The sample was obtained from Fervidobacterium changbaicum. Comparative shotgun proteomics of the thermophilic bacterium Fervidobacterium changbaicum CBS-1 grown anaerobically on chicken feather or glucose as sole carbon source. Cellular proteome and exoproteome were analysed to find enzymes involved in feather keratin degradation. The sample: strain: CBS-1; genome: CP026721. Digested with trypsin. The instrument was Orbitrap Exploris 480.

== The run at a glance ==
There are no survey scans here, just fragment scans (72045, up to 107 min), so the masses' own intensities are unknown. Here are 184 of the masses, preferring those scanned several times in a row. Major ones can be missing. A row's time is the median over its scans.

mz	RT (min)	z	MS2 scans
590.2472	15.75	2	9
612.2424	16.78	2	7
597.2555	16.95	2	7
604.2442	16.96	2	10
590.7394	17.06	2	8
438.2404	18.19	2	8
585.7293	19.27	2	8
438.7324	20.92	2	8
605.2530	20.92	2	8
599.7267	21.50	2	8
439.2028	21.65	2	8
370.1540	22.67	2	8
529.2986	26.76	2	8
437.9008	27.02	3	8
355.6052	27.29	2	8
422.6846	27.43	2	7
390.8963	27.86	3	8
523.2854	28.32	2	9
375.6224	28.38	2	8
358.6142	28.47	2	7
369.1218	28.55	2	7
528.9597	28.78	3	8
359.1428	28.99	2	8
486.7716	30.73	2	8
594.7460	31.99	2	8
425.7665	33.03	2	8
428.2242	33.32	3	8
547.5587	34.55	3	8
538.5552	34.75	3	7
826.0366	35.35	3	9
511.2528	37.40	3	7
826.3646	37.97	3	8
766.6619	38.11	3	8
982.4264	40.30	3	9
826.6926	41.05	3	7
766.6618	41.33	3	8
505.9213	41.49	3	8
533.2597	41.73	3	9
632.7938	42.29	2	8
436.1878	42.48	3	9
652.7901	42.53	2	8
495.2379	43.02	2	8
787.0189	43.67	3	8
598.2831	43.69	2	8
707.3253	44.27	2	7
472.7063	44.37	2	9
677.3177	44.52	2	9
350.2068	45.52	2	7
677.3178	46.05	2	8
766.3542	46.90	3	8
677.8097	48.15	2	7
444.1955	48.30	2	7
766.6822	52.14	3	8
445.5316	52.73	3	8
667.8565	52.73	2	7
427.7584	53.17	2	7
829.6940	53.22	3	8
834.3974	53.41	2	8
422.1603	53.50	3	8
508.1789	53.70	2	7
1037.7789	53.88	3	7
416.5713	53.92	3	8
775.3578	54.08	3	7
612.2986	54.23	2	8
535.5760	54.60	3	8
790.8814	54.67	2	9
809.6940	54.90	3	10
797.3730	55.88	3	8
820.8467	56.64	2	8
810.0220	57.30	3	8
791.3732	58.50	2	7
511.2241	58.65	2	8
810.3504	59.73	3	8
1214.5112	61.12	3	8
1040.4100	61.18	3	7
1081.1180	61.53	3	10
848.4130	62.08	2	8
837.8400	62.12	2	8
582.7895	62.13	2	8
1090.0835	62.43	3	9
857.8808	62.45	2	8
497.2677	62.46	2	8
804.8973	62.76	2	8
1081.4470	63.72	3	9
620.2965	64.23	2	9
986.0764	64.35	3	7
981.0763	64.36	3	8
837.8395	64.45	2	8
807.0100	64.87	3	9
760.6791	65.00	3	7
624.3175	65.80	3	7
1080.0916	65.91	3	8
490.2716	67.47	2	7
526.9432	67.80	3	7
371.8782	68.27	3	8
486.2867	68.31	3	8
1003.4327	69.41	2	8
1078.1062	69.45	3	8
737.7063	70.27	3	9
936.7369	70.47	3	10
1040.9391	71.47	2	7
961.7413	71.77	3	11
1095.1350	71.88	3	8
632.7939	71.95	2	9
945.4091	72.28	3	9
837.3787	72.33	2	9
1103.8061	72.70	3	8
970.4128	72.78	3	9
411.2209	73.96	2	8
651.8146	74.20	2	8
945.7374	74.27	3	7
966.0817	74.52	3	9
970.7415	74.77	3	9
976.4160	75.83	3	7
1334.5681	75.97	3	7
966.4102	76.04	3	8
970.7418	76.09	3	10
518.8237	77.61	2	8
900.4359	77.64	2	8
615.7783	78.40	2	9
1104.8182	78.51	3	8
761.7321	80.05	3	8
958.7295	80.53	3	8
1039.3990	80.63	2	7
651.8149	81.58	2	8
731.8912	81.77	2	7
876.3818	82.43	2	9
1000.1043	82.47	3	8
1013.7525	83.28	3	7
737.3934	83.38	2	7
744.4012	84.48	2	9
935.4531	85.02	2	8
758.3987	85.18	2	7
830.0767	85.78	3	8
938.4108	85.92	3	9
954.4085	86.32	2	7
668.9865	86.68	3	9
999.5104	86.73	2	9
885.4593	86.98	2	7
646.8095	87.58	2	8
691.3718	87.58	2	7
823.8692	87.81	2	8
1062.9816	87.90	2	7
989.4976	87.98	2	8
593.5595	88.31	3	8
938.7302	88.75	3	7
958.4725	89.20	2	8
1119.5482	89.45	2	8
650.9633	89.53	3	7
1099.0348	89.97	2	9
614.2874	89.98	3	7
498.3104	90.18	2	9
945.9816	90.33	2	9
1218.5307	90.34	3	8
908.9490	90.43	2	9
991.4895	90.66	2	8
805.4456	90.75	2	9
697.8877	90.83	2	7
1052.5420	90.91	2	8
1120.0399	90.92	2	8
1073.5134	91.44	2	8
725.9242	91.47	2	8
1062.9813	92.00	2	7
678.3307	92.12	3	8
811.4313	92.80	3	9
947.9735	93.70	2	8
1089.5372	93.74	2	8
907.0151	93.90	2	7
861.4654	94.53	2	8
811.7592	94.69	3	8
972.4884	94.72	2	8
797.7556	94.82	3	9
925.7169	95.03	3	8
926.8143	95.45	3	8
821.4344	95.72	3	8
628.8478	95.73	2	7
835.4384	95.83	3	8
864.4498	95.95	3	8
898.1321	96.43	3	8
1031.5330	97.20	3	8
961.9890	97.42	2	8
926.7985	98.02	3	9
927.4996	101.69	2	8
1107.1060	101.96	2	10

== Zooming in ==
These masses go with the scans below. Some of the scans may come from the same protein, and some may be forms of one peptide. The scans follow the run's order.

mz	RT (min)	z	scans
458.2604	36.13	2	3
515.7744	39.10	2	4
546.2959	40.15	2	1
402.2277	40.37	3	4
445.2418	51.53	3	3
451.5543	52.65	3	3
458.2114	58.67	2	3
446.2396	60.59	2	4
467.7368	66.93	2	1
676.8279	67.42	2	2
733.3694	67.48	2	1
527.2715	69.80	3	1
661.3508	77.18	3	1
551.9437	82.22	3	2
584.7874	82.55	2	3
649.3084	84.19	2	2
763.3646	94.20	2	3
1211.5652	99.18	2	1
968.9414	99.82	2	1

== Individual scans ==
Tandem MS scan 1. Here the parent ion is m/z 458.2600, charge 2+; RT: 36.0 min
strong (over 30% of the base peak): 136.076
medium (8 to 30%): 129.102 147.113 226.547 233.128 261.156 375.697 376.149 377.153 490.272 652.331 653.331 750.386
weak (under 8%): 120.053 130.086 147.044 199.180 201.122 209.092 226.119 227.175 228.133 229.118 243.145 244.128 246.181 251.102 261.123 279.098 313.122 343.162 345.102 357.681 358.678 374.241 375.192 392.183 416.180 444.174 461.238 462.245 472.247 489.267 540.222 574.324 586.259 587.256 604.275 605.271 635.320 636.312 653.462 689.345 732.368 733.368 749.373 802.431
Labelled peaks: y1 = 147.11, y2 = 246.18, y5 = 574.32, y6 = 689.35, y7 = 802.43, b2 = 227.18, y1-H2O = 129.10, y1-NH3 = 130.09, b6-H2O = 652.33, a2 = 199.18
Sequences that fit: {"ILDDNVVK": 0.90}
Source protein: Peptide ABC transporter substrate-binding protein (CBS1_06675, A0ABX5QSF3)

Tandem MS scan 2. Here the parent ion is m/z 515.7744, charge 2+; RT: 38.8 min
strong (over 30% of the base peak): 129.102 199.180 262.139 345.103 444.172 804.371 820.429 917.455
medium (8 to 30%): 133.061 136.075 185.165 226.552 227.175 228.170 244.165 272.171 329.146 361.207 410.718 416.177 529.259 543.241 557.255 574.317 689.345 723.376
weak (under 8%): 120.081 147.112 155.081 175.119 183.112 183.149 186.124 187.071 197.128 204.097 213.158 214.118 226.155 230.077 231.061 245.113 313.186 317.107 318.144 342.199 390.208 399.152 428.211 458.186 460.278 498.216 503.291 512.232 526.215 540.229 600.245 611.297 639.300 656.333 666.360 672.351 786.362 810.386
Compared with scan 1, this peptide measures about 115.03 Da heavier. Recurring here: that scan's b2. Shifted by that mass: scan 1's y1 to 262.14 (y2 here), y2 to 361.21 (y3 here), y5 to 689.35 (y6 here), y6 to 804.37 (y7 here), y7 to 917.46 (y8 here).
Labelled peaks: y2 = 262.14, y3 = 361.21, y4 = 460.28, y5 = 574.32, y6 = 689.35, y7 = 804.37, y8 = 917.46, b2 = 227.18, b3 = 342.20, y2-NH3 = 245.11, y7-H2O = 786.36, a2 = 199.18, internal NVV = 313.19, internal DNV = 329.15, internal DDN = 345.10, internal DNVV = 428.21, internal DDNV = 444.17, internal LDDN = 458.19
Sequences that fit: {"ILDDNVVKD": 0.99}
Source protein: Peptide ABC transporter substrate-binding protein (CBS1_06675, A0ABX5QSF3)

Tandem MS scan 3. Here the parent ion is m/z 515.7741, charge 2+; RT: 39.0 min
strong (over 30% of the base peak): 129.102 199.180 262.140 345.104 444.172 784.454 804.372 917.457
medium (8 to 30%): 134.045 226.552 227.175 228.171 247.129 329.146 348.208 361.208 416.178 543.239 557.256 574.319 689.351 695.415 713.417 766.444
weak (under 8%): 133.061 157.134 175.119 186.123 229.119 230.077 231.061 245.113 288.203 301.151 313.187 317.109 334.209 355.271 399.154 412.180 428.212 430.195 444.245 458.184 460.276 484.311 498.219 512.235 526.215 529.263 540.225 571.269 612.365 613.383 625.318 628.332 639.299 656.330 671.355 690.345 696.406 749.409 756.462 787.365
Same precursor as scan 2 and at about the same time. Recurring here: scan 2's b2, y2, y3, y4, y5, y6, y7 and y8.
Labelled peaks: y1 = 134.05, y2 = 262.14, y3 = 361.21, y4 = 460.28, y5 = 574.32, y6 = 689.35, y7 = 804.37, y8 = 917.46, b2 = 227.18, b5 = 571.27, y2-NH3 = 245.11, a2 = 199.18, internal VK = 228.17, internal LD = 229.12, internal DN = 230.08, internal DD = 231.06, internal NVV = 313.19, internal DNV = 329.15, internal DDN = 345.10, internal DNVV = 428.21, internal DDNV = 444.17
Sequences that fit: {"ILDDNVVKD": 0.99}
Source protein: Peptide ABC transporter substrate-binding protein (CBS1_06675, A0ABX5QSF3)

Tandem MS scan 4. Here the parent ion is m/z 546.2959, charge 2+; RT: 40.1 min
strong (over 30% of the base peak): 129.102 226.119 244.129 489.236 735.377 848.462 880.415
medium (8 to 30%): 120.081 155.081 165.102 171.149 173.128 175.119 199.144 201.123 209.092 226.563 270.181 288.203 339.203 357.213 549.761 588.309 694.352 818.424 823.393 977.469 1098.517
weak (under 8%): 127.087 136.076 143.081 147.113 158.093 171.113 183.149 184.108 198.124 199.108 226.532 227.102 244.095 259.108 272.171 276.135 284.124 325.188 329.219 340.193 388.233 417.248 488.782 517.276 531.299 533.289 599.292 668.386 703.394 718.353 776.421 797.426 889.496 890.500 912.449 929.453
Labelled peaks: y1 = 175.12, y3 = 388.23, y4 = 517.28, y5 = 588.31, y6 = 735.38, y7 = 848.46, y8²⁺ = 488.78, b2 = 244.13, b3 = 357.21, y1-NH3 = 158.09, y6-NH3 = 718.35, b2-H2O = 226.12, b2-NH3 = 227.10, b3-H2O = 339.20, a3 = 329.22, immonium F = 120.08
Sequences that fit: {"DKIFAENVR": 0.99}
Source protein: Peptide ABC transporter substrate-binding protein (CBS1_06675, A0ABX5QSF3)

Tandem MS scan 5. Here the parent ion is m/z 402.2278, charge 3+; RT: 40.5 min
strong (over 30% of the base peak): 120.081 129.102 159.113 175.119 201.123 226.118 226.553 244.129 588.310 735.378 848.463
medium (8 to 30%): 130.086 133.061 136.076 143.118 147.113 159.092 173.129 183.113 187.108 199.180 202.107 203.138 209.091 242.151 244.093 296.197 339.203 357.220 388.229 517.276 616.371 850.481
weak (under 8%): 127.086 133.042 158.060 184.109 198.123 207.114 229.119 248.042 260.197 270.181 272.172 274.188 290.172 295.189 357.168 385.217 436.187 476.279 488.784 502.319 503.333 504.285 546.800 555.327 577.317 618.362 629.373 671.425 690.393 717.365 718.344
Against scan 4, the neutral mass is about 113.08 Da heavier. The peaks in common include scan 4's y1, y3, y4, y5, y6, y7 and y8²⁺.
Labelled peaks: y1 = 175.12, y2 = 274.19, y3 = 388.23, y4 = 517.28, y5 = 588.31, y6 = 735.38, y7 = 848.46, y8²⁺ = 488.78, b2 = 229.12, y6-H2O = 717.37, y6-NH3 = 718.34, b3-H2O = 339.20, a2 = 201.12, internal DKIF = 504.29, immonium F = 120.08
Sequences that fit: {"IDKIFAENVR": 0.99}
Source protein: Peptide ABC transporter substrate-binding protein (CBS1_06675, A0ABX5QSF3)

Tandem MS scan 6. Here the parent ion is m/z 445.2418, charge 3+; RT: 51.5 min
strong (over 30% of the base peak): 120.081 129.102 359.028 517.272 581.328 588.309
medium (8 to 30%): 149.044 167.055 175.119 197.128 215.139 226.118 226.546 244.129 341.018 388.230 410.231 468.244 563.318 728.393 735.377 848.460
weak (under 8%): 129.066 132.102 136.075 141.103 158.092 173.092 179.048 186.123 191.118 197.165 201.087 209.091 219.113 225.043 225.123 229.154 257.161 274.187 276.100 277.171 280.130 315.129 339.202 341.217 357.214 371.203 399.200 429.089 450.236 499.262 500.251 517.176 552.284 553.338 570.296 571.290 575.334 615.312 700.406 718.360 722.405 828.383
Against scan 5, this peptide measures about 129.04 Da heavier. The peaks in common include that scan's y1, y2, y3, y4, y5, y6 and y7.
Labelled peaks: y1 = 175.12, y2 = 274.19, y3 = 388.23, y4 = 517.27, y5 = 588.31, y6 = 735.38, y7 = 848.46, y1-NH3 = 158.09, y2-NH3 = 257.16, y3-NH3 = 371.20, y4-H2O = 499.26, y5-H2O = 570.30, b2-H2O = 225.12, b4-H2O = 468.24, b5-H2O = 581.33, b6-H2O = 728.39, a2 = 215.14, internal AE-CO = 173.09, internal FA-CO = 191.12, internal AE = 201.09, internal FA = 219.11, internal DK = 244.13, internal AEN = 315.13, internal IDK = 357.21, immonium F = 120.08
Sequences that fit: {"EIDKIFAENVR": 0.99}
Source protein: Peptide ABC transporter substrate-binding protein (CBS1_06675, A0ABX5QSF3)

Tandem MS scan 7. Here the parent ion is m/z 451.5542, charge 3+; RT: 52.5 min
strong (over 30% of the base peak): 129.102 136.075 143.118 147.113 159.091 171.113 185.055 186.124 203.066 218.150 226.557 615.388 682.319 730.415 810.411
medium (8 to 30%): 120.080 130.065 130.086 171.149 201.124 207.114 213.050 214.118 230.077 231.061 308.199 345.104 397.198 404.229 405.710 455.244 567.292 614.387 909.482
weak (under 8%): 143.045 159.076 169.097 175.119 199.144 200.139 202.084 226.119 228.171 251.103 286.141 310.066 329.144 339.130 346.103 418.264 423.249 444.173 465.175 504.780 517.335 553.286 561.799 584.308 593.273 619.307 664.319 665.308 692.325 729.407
Labelled peaks: y1 = 147.11, y2 = 218.15, y3 = 404.23, y4 = 567.29, y5 = 682.32, y6 = 810.41, y6²⁺ = 405.71, y7 = 909.48, y7²⁺ = 455.24, y8²⁺ = 504.78, y9²⁺ = 561.80, y10²⁺ = 619.31, b2 = 231.06, b3 = 345.10, b4 = 444.17, y1-H2O = 129.10, y1-NH3 = 130.09, y2-H2O = 200.14, y2-NH3 = 201.12, y6-NH3²⁺ = 397.20, y9-NH3²⁺ = 553.29, b2-H2O = 213.05, a2 = 203.07, internal VV-CO = 171.15, internal NV-CO = 186.12, internal VV = 199.14, internal NV = 214.12, internal VK = 228.17, internal DN = 230.08, internal DNV = 329.14, internal DYW = 465.18, internal KDYW = 593.27, immonium Y = 136.08, immonium W = 159.09
Sequences that fit: {"DDNVVKDYWAK": 0.99}
Source protein: Peptide ABC transporter substrate-binding protein (CBS1_06675, A0ABX5QSF3)

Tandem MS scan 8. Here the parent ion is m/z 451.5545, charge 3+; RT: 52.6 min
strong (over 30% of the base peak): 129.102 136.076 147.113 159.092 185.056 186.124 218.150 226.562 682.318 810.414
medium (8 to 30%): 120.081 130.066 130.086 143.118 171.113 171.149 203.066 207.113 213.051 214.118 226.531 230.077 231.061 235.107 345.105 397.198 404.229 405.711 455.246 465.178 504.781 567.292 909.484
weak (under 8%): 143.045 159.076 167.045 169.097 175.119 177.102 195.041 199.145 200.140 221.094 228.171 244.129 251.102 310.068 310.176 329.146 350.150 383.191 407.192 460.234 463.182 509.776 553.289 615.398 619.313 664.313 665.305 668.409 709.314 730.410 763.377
Same precursor as scan 7 and at about the same time. The peaks in common include that scan's y4, y5, y6, y6²⁺, y7, y7²⁺, y8²⁺ and y10²⁺.
Labelled peaks: y1 = 147.11, y2 = 218.15, y3 = 404.23, y4 = 567.29, y5 = 682.32, y6 = 810.41, y6²⁺ = 405.71, y7 = 909.48, y7²⁺ = 455.25, y8²⁺ = 504.78, y10²⁺ = 619.31, b2 = 231.06, b3 = 345.11, y1-H2O = 129.10, y1-NH3 = 130.09, y2-H2O = 200.14, y5-H2O = 664.31, y6-NH3²⁺ = 397.20, y9-NH3²⁺ = 553.29, b2-H2O = 213.05, a2 = 203.07, internal VV-CO = 171.15, internal NV-CO = 186.12, internal VV = 199.15, internal NV = 214.12, internal VK = 228.17, internal DN = 230.08, internal KD = 244.13, internal DNV = 329.15, internal YW = 350.15, internal KDY = 407.19, internal DYW = 465.18, immonium Y = 136.08, immonium W = 159.09
Sequences that fit: {"DDNVVKDYWAK": 0.99}
Source protein: Peptide ABC transporter substrate-binding protein (CBS1_06675, A0ABX5QSF3)

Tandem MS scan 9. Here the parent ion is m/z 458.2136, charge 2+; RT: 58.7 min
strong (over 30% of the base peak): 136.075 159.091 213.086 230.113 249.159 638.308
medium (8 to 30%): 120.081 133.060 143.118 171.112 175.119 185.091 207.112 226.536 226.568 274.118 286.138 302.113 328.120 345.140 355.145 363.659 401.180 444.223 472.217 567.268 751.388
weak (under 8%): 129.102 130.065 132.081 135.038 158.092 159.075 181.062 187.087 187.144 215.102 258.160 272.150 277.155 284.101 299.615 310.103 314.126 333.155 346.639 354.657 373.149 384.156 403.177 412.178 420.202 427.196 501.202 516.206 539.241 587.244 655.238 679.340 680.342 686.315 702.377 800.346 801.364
Labelled peaks: y1 = 133.06, y2 = 230.11, y3 = 345.14, b2 = 171.11, b3 = 286.14, b4 = 472.22, b6 = 686.32, y2-NH3 = 213.09, a2 = 143.12, a4 = 444.22, internal ADW = 373.15, internal DWV = 401.18, internal DWVD = 516.21, immonium W = 159.09
Sequences that fit: {"VADWVDPN": 0.99}
Source protein: Peptide ABC transporter substrate-binding protein (CBS1_06675, A0ABX5QSF3)

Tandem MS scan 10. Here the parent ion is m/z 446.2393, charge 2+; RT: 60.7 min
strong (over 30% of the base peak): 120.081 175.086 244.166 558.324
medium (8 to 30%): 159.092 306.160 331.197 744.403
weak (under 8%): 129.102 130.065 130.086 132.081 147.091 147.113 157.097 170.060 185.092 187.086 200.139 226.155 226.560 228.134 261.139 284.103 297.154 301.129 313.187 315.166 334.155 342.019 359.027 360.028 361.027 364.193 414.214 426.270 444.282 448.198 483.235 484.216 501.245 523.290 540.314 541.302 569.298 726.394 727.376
Labelled peaks: y1 = 147.11, y2 = 244.17, y3 = 331.20, y4 = 444.28, y5 = 558.32, y6 = 744.40, b2 = 334.16, b3 = 448.20, y1-H2O = 129.10, y1-NH3 = 130.09, y2-H2O = 226.16, y3-H2O = 313.19, y4-H2O = 426.27, y5-H2O = 540.31, y5-NH3 = 541.30, y6-H2O = 726.39, y6-NH3 = 727.38, y6-NH3²⁺ = 364.19, a2 = 306.16, internal SP-CO = 157.10, internal SP = 185.09, internal NL-CO = 200.14, internal NL = 228.13, internal NLS-H2O = 297.15, internal WN = 301.13, internal NLS = 315.17, internal WNL = 414.21, internal WNLS = 501.25, immonium F = 120.08, immonium W = 159.09
Sequences that fit: {"FWNLSPK": 0.99}
Source protein: Peptide ABC transporter substrate-binding protein (CBS1_06675, A0ABX5QSF3)

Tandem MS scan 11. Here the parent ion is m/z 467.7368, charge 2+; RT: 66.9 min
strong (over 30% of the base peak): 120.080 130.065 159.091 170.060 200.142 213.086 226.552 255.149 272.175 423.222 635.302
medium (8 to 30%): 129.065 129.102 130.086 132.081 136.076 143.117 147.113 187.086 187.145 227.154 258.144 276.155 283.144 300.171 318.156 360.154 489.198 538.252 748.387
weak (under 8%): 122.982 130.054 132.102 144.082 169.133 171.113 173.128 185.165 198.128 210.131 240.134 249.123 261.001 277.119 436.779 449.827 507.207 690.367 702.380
Labelled peaks: y1 = 147.11, y2 = 276.16, y3 = 423.22, y4 = 538.25, y5 = 635.30, y5²⁺ = 318.16, y6 = 748.39, b2 = 300.17, y1-H2O = 129.10, y1-NH3 = 130.09, y2-H2O = 258.14, a2 = 272.18, internal PD = 213.09, internal FE-CO = 249.12, internal FE = 277.12, internal PDF = 360.15, internal PDFE = 489.20, immonium F = 120.08, immonium W = 159.09
Sequences that fit: {"WLPDFEK": 0.99}
Source protein: Peptide ABC transporter substrate-binding protein (CBS1_06675, A0ABX5QSF3)

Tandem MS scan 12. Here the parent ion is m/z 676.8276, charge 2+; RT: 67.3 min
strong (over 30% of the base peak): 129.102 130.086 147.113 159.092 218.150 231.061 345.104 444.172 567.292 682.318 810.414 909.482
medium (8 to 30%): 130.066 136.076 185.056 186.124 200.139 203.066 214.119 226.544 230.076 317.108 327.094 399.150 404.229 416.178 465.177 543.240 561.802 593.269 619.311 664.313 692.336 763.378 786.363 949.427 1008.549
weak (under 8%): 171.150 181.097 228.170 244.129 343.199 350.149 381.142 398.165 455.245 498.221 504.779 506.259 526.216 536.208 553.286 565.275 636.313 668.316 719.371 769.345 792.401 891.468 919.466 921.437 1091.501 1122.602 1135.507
The same neutral mass as scan 7, in a different charge state, but 15 min later. Recurring here: scan 7's y4, y5, y6, y7, y7²⁺, y8²⁺, y9²⁺ and y10²⁺.
Labelled peaks: y1 = 147.11, y2 = 218.15, y3 = 404.23, y4 = 567.29, y5 = 682.32, y6 = 810.41, y7 = 909.48, y7²⁺ = 455.25, y8 = 1008.55, y8²⁺ = 504.78, y9 = 1122.60, y9²⁺ = 561.80, y10²⁺ = 619.31, b2 = 231.06, b3 = 345.10, b4 = 444.17, b5 = 543.24, b7 = 786.36, b8 = 949.43, b9 = 1135.51, y1-H2O = 129.10, y1-NH3 = 130.09, y2-H2O = 200.14, y5-H2O = 664.31, y6-H2O = 792.40, y7-H2O = 891.47, y9-NH3²⁺ = 553.29, b3-H2O = 327.09, b5-NH3 = 526.22, a2 = 203.07, a3 = 317.11, a4 = 416.18, a8 = 921.44, p-NH3²⁺ = 668.32, internal NV-CO = 186.12, internal NV = 214.12, internal VK = 228.17, internal DN = 230.08, internal KD = 244.13, internal VKD = 343.20, internal YW = 350.15, internal DYW = 465.18, internal VKDY = 506.26, internal KDYW = 593.27, immonium Y = 136.08, immonium W = 159.09
Sequences that fit: {"DDNVVKDYWAK": 0.99}
Source protein: Peptide ABC transporter substrate-binding protein (CBS1_06675, A0ABX5QSF3)

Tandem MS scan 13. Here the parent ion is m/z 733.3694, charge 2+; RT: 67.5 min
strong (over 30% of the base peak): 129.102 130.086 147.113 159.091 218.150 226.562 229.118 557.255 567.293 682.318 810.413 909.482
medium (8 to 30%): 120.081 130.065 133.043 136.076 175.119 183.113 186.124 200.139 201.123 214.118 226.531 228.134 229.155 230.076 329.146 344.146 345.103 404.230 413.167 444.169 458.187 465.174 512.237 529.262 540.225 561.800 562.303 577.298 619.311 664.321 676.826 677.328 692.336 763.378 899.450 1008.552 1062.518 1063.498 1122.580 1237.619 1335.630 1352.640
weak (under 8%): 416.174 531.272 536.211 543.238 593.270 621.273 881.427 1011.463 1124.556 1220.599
Against scan 8, this peptide measures about 113.08 Da heavier. Recurring here: that scan's y1, y2, y3, y4, y5, y6, y7 and y10²⁺. Moved by the same mass: scan 8's b2 to 344.15 (b3 here), b3 to 458.19 (b4 here).
Labelled peaks: y1 = 147.11, y2 = 218.15, y3 = 404.23, y4 = 567.29, y5 = 682.32, y6 = 810.41, y7 = 909.48, y8 = 1008.55, y9 = 1122.58, y9²⁺ = 561.80, y10 = 1237.62, y10²⁺ = 619.31, y11 = 1352.64, y11²⁺ = 676.83, b2 = 229.12, b3 = 344.15, b4 = 458.19, b5 = 557.26, b8 = 899.45, b9 = 1062.52, y1-H2O = 129.10, y1-NH3 = 130.09, y2-H2O = 200.14, y10-NH3 = 1220.60, y11-NH3 = 1335.63, b5-NH3 = 540.23, b8-H2O = 881.43, a2 = 201.12, a5 = 529.26, internal NV-CO = 186.12, internal NV = 214.12, internal DN = 230.08, internal DNV = 329.15, internal DDN = 345.10, internal DDNV = 444.17, internal DYW = 465.17, internal DYWA = 536.21, internal KDYW = 593.27, immonium Y = 136.08, immonium W = 159.09, y9²⁺ iso1 = 562.30, y11²⁺ iso1 = 677.33
Sequences that fit: {"LDDNVVKDYWAK": 0.99}
Source protein: Peptide ABC transporter substrate-binding protein (CBS1_06675, A0ABX5QSF3)

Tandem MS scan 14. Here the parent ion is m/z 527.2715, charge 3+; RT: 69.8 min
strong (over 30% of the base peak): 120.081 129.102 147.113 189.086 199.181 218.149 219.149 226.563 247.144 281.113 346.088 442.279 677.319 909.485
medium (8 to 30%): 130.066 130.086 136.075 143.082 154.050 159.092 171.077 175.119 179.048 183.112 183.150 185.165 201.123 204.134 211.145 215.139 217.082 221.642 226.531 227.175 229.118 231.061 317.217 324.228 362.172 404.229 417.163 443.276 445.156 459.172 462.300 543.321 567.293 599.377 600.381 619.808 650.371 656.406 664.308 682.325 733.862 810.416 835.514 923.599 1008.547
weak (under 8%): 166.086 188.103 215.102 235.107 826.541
Compared with scan 13, this peptide measures about 114.07 Da heavier. The peaks in common include that scan's y1, y2, y3, y4, y5, y6, y7 and y8. Shifted by that mass, divided by the ion's charge: scan 13's y11²⁺ to 733.86 (y12²⁺ here).
Labelled peaks: y1 = 147.11, y2 = 218.15, y3 = 404.23, y4 = 567.29, y5 = 682.33, y6 = 810.42, y7 = 909.49, y8 = 1008.55, y10²⁺ = 619.81, y11²⁺ = 677.32, y12²⁺ = 733.86, b2 = 227.18, y1-H2O = 129.10, y1-NH3 = 130.09, y2-NH3 = 201.12, y5-H2O = 664.31, a2 = 199.18, internal DDN[Deamidated] = 346.09, internal DDN[Deamidated]V = 445.16, internal LDDN[Deamidated] = 459.17, immonium Y = 136.08, immonium W = 159.09
Sequences that fit: {"ILDDN[Deamidated]VVKDYWAK": 0.95}
Source protein: Peptide ABC transporter substrate-binding protein (CBS1_06675, A0ABX5QSF3)

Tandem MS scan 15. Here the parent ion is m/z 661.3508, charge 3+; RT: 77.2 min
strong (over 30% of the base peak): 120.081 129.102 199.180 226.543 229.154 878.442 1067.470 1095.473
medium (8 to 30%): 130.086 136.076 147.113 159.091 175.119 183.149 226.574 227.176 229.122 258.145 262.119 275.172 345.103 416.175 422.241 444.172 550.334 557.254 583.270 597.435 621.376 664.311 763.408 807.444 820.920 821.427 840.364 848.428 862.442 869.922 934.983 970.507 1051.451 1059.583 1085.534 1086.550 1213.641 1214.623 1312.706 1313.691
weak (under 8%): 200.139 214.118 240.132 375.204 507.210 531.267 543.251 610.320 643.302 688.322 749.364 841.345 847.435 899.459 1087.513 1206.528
Relative to scan 2, this peptide measures about 951.50 Da heavier. The peaks in common include scan 2's b2. Shifted by that mass: that scan's y2 to 1213.64 (y9 here), y3 to 1312.71 (y10 here).
Labelled peaks: y1 = 147.11, y2 = 275.17, y3 = 422.24, y4 = 550.33, y5 = 621.38, y6 = 807.44, y7 = 970.51, y8 = 1085.53, y9 = 1213.64, y10 = 1312.71, y12²⁺ = 763.41, y13²⁺ = 820.92, y14²⁺ = 878.44, y15²⁺ = 934.98, b2 = 227.18, y1-H2O = 129.10, y1-NH3 = 130.09, y2-NH3 = 258.15, y14-NH3²⁺ = 869.92, a2 = 199.18, internal DDN = 345.10, internal DDNV = 444.17, immonium F = 120.08, immonium Y = 136.08, immonium W = 159.09, y13²⁺ iso1 = 821.43
Sequences that fit: {"ILDDNVVKDYWAKFQK": 0.99}
Source protein: Peptide ABC transporter substrate-binding protein (CBS1_06675, A0ABX5QSF3)

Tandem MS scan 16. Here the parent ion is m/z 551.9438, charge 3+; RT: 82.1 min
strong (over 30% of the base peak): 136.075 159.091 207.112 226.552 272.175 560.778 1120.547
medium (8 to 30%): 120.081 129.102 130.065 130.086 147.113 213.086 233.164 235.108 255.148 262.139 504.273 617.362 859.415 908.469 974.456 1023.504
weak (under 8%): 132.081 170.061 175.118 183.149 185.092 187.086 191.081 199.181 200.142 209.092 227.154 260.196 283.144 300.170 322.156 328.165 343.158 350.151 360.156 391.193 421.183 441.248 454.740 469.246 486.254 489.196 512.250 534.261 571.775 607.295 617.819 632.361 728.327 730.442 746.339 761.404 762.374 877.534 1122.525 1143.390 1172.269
Labelled peaks: y1 = 147.11, y2 = 262.14, y4 = 504.27, y5 = 632.36, y6 = 761.40, y7 = 908.47, y7²⁺ = 454.74, y8 = 1023.50, y8²⁺ = 512.25, y9 = 1120.55, y9²⁺ = 560.78, b2 = 235.11, b3 = 421.18, b4 = 534.26, b6 = 746.34, y1-H2O = 129.10, y1-NH3 = 130.09, y4-H2O = 486.25, b6-H2O = 728.33, a2 = 207.11, internal PD-CO = 185.09, internal PD = 213.09, internal WL-CO = 272.18, internal WL = 300.17, internal YW-CO = 322.16, internal YW = 350.15, internal PDF = 360.16, internal PDFE = 489.20, immonium F = 120.08, immonium Y = 136.08, immonium W = 159.09
Sequences that fit: {"AYWLPDFEKEIDK": 0.99}
Source protein: Peptide ABC transporter substrate-binding protein (CBS1_06675, A0ABX5QSF3)

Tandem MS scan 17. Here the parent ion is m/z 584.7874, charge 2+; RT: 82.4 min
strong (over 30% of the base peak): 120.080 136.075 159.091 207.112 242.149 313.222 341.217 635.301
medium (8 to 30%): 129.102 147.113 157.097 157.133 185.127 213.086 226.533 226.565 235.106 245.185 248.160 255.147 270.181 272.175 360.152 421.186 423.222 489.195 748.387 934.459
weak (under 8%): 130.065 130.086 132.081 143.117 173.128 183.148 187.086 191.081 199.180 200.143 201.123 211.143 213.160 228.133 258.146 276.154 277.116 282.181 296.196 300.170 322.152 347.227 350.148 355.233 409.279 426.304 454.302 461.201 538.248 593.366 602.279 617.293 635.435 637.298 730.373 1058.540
Against scan 11, this peptide measures about 234.10 Da heavier. Shared peaks include that scan's y1, y2, y3, y4, y5 and y6.
Labelled peaks: y1 = 147.11, y2 = 276.15, y3 = 423.22, y4 = 538.25, y5 = 635.30, y6 = 748.39, y7 = 934.46, b2 = 235.11, b3 = 421.19, y1-H2O = 129.10, y1-NH3 = 130.09, y2-H2O = 258.15, y5-H2O = 617.29, y6-H2O = 730.37, a2 = 207.11, internal LP-CO = 183.15, internal LP = 211.14, internal PD = 213.09, internal WL-CO = 272.18, internal FE = 277.12, internal WL = 300.17, internal YW-CO = 322.15, internal YW = 350.15, internal PDF = 360.15, internal PDFE = 489.20, immonium F = 120.08, immonium Y = 136.08, immonium W = 159.09
Sequences that fit: {"AYWLPDFEK": 0.99}
Source protein: Peptide ABC transporter substrate-binding protein (CBS1_06675, A0ABX5QSF3)

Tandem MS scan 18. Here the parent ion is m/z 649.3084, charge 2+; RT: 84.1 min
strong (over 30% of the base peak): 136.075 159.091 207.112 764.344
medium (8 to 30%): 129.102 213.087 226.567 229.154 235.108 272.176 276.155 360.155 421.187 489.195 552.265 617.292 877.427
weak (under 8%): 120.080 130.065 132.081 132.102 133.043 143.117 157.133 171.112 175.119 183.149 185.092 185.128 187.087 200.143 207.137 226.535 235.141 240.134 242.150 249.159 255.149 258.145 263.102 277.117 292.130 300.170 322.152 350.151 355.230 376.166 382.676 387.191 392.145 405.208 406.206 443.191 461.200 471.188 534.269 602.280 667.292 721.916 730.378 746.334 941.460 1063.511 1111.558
Against scan 17, this peptide measures about 129.04 Da heavier. Shared peaks include that scan's b2 and b3. Moved by the same mass: that scan's y1 to 276.16 (y2 here), y3 to 552.27 (y4 here), y4 to 667.29 (y5 here), y5 to 764.34 (y6 here), y6 to 877.43 (y7 here).
Labelled peaks: y2 = 276.16, y4 = 552.27, y5 = 667.29, y6 = 764.34, y6²⁺ = 382.68, y7 = 877.43, y8 = 1063.51, b2 = 235.11, b3 = 421.19, b4 = 534.27, y2-H2O = 258.15, y3-H2O = 387.19, y6-H2O = 746.33, a2 = 207.11, internal PD-CO = 185.09, internal PD = 213.09, internal DF = 263.10, internal WL-CO = 272.18, internal FE = 277.12, internal WL = 300.17, internal YW-CO = 322.15, internal YW = 350.15, internal PDF = 360.16, internal DFE = 392.15, internal PDFE = 489.20, internal PDFEK = 617.29, immonium F = 120.08, immonium Y = 136.08, immonium W = 159.09
Sequences that fit: {"AYWLPDFEKE": 0.99}
Source protein: Peptide ABC transporter substrate-binding protein (CBS1_06675, A0ABX5QSF3)

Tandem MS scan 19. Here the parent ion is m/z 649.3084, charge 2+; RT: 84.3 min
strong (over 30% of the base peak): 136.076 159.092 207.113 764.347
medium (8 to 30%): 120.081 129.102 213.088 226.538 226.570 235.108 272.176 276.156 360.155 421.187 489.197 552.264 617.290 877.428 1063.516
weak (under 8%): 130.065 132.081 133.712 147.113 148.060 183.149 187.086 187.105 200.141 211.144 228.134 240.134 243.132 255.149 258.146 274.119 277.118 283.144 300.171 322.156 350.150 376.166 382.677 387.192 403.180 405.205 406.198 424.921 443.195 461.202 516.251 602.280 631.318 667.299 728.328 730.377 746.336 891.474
Same precursor as scan 18 and at about the same time. Recurring here: that scan's b3, y2, y4, y5, y6, y6²⁺, y7 and y8.
Labelled peaks: y1 = 148.06, y2 = 276.16, y3 = 405.21, y4 = 552.26, y5 = 667.30, y6 = 764.35, y6²⁺ = 382.68, y7 = 877.43, y8 = 1063.52, b2 = 235.11, b3 = 421.19, b5 = 631.32, b6 = 746.34, y2-H2O = 258.15, y3-H2O = 387.19, b3-H2O = 403.18, b4-H2O = 516.25, b6-H2O = 728.33, a2 = 207.11, internal LP-CO = 183.15, internal LP = 211.14, internal PD = 213.09, internal WL-CO = 272.18, internal FE = 277.12, internal WL = 300.17, internal YW-CO = 322.16, internal YW = 350.15, internal PDF = 360.16, internal PDFE = 489.20, internal PDFEK = 617.29, immonium F = 120.08, immonium Y = 136.08, immonium W = 159.09
Sequences that fit: {"AYWLPDFEKE": 0.99}
Source protein: Peptide ABC transporter substrate-binding protein (CBS1_06675, A0ABX5QSF3)

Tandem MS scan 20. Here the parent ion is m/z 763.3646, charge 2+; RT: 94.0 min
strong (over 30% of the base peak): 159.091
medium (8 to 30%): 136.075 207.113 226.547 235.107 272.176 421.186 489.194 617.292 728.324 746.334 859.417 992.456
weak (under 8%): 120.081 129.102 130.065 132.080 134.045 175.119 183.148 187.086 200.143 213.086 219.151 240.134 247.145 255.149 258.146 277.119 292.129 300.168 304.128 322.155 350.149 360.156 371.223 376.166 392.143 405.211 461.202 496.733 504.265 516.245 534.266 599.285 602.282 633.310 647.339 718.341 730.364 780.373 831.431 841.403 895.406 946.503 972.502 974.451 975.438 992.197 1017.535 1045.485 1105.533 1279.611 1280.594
Compared with scan 16, the neutral mass is about 128.09 Da lighter. The peaks in common include scan 16's b2, b3 and b4. Shifted by that mass: scan 16's y2 to 134.05 (y1 here), y5 to 504.27 (y4 here), y6 to 633.31 (y5 here), y7 to 780.37 (y6 here), y8 to 895.41 (y7 here).
Labelled peaks: y1 = 134.05, y3 = 376.17, y4 = 504.27, y5 = 633.31, y6 = 780.37, y7 = 895.41, y8 = 992.46, y8²⁺ = 496.73, y9 = 1105.53, b2 = 235.11, b3 = 421.19, b4 = 534.27, b10 = 1279.61, y8-H2O = 974.45, y8-NH3 = 975.44, a2 = 207.11, internal PD = 213.09, internal EK-H2O = 240.13, internal EK = 258.15, internal WL-CO = 272.18, internal FE = 277.12, internal WL = 300.17, internal YW-CO = 322.16, internal YW = 350.15, internal PDF = 360.16, internal DFE = 392.14, internal FEK = 405.21, internal PDFE = 489.19, internal PDFEK = 617.29, internal PDFEKE = 746.33, immonium F = 120.08, immonium Y = 136.08, immonium W = 159.09
Sequences that fit: {"AYWLPDFEKEID": 0.99}
Source protein: Peptide ABC transporter substrate-binding protein (CBS1_06675, A0ABX5QSF3)

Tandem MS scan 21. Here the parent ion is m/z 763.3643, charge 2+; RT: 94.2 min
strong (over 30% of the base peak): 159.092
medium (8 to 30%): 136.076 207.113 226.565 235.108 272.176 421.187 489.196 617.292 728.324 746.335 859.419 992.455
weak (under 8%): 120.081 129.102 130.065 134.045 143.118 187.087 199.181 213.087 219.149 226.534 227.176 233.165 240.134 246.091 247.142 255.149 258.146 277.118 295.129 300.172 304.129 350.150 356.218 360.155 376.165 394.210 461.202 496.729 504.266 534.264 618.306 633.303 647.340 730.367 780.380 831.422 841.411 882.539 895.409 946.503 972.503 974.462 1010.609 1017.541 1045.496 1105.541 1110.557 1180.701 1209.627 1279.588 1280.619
The same precursor as scan 20 and at about the same time. Shared peaks include that scan's y3, y4, y5, y6, y7, y8, y8²⁺ and y9.
Labelled peaks: y1 = 134.05, y3 = 376.17, y4 = 504.27, y5 = 633.30, y6 = 780.38, y7 = 895.41, y8 = 992.46, y8²⁺ = 496.73, y9 = 1105.54, b2 = 235.11, b3 = 421.19, b4 = 534.26, b10 = 1279.59, y8-H2O = 974.46, a2 = 207.11, internal PD = 213.09, internal EK-H2O = 240.13, internal EK = 258.15, internal WL-CO = 272.18, internal FE = 277.12, internal WL = 300.17, internal YW = 350.15, internal PDF = 360.16, internal PDFE = 489.20, internal PDFEK = 617.29, internal PDFEKE = 746.34, immonium F = 120.08, immonium Y = 136.08, immonium W = 159.09
Sequences that fit: {"AYWLPDFEKEID": 0.99}
Source protein: Peptide ABC transporter substrate-binding protein (CBS1_06675, A0ABX5QSF3)

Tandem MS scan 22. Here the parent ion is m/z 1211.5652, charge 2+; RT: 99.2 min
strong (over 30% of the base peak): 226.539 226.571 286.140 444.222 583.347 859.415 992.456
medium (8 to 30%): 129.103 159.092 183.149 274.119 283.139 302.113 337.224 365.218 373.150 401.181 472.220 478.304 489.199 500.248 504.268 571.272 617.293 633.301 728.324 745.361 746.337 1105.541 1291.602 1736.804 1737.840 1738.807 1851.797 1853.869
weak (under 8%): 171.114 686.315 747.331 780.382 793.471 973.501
Against scan 20, the neutral mass is about 896.40 Da heavier. The peaks in common include that scan's y4, y5, y6, y8 and y9.
Labelled peaks: y4 = 504.27, y5 = 633.30, y6 = 780.38, y8 = 992.46, y9 = 1105.54, y14 = 1736.80, b2 = 171.11, b3 = 286.14, b4 = 472.22, b6 = 686.32, a4 = 444.22, internal PNA = 283.14, internal ADW = 373.15, internal DWV = 401.18, internal PDFE = 489.20, internal PDFEK = 617.29, internal PDFEKE = 746.34, immonium W = 159.09
Sequences that fit: {"VADWVDPNAYWLPDFEKEID": 0.99}
Source protein: Peptide ABC transporter substrate-binding protein (CBS1_06675, A0ABX5QSF3)

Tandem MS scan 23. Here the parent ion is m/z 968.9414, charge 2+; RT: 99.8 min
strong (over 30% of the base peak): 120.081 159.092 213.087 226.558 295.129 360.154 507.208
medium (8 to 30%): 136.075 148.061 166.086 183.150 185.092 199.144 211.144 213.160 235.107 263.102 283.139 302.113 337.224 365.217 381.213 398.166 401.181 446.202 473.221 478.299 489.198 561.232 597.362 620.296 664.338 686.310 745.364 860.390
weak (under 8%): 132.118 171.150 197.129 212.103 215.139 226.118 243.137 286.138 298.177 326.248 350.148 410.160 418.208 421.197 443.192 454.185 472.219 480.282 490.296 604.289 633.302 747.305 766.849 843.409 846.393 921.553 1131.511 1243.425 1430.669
Compared with scan 22, this peptide measures about 485.25 Da lighter. Shared peaks include scan 22's b3, b4 and b6. Moved by the same mass: scan 22's y6 to 295.13 (y2 here), y8 to 507.21 (y4 here), y9 to 620.30 (y5 here).
Labelled peaks: y1 = 148.06, y2 = 295.13, y3 = 410.16, y4 = 507.21, y5 = 620.30, b3 = 286.14, b4 = 472.22, b6 = 686.31, b10 = 1131.51, b12 = 1430.67, y4-H2O = 489.20, internal PNA = 283.14, internal PDF = 360.15, internal DPNA = 398.17, internal DWV = 401.18, internal PNAY = 446.20, internal PNAYWL = 745.36, immonium F = 120.08, immonium Y = 136.08, immonium W = 159.09
Sequences that fit: {"VADWVDPNAYWLPDFE": 0.99}
Source protein: Peptide ABC transporter substrate-binding protein (CBS1_06675, A0ABX5QSF3)

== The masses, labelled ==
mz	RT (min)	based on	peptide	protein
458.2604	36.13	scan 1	ILDDNVVK	Peptide ABC transporter substrate-binding protein (A0ABX5QSF3)
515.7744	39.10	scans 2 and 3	ILDDNVVKD	Peptide ABC transporter substrate-binding protein (A0ABX5QSF3)
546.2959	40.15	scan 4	DKIFAENVR	Peptide ABC transporter substrate-binding protein (A0ABX5QSF3)
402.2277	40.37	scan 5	IDKIFAENVR	Peptide ABC transporter substrate-binding protein (A0ABX5QSF3)
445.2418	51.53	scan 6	EIDKIFAENVR	Peptide ABC transporter substrate-binding protein (A0ABX5QSF3)
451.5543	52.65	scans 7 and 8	DDNVVKDYWAK	Peptide ABC transporter substrate-binding protein (A0ABX5QSF3)
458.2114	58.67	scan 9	VADWVDPN	Peptide ABC transporter substrate-binding protein (A0ABX5QSF3)
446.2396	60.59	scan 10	FWNLSPK	Peptide ABC transporter substrate-binding protein (A0ABX5QSF3)
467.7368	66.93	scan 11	WLPDFEK	Peptide ABC transporter substrate-binding protein (A0ABX5QSF3)
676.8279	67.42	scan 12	DDNVVKDYWAK	Peptide ABC transporter substrate-binding protein (A0ABX5QSF3)
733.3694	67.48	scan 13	LDDNVVKDYWAK	Peptide ABC transporter substrate-binding protein (A0ABX5QSF3)
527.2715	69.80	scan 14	ILDDN[Deamidated]VVKDYWAK	Peptide ABC transporter substrate-binding protein (A0ABX5QSF3)
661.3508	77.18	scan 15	ILDDNVVKDYWAKFQK	Peptide ABC transporter substrate-binding protein (A0ABX5QSF3)
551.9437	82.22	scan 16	AYWLPDFEKEIDK	Peptide ABC transporter substrate-binding protein (A0ABX5QSF3)
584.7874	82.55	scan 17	AYWLPDFEK	Peptide ABC transporter substrate-binding protein (A0ABX5QSF3)
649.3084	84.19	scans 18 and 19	AYWLPDFEKE	Peptide ABC transporter substrate-binding protein (A0ABX5QSF3)
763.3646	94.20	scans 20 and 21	AYWLPDFEKEID	Peptide ABC transporter substrate-binding protein (A0ABX5QSF3)
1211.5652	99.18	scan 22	VADWVDPNAYWLPDFEKEID	Peptide ABC transporter substrate-binding protein (A0ABX5QSF3)
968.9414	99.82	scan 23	VADWVDPNAYWLPDFE	Peptide ABC transporter substrate-binding protein (A0ABX5QSF3)

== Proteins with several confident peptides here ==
- Scans 1, 2, 3, 4, 5, 6, 7, 8, 9, 10, 11, 12, 13, 14, 15, 16, 17, 18, 19, 20, 21, 22 and 23: 18 peptides of Peptide ABC transporter substrate-binding protein (CBS1_06675, A0ABX5QSF3). These scans cover residues 486-536 of its 582 residues.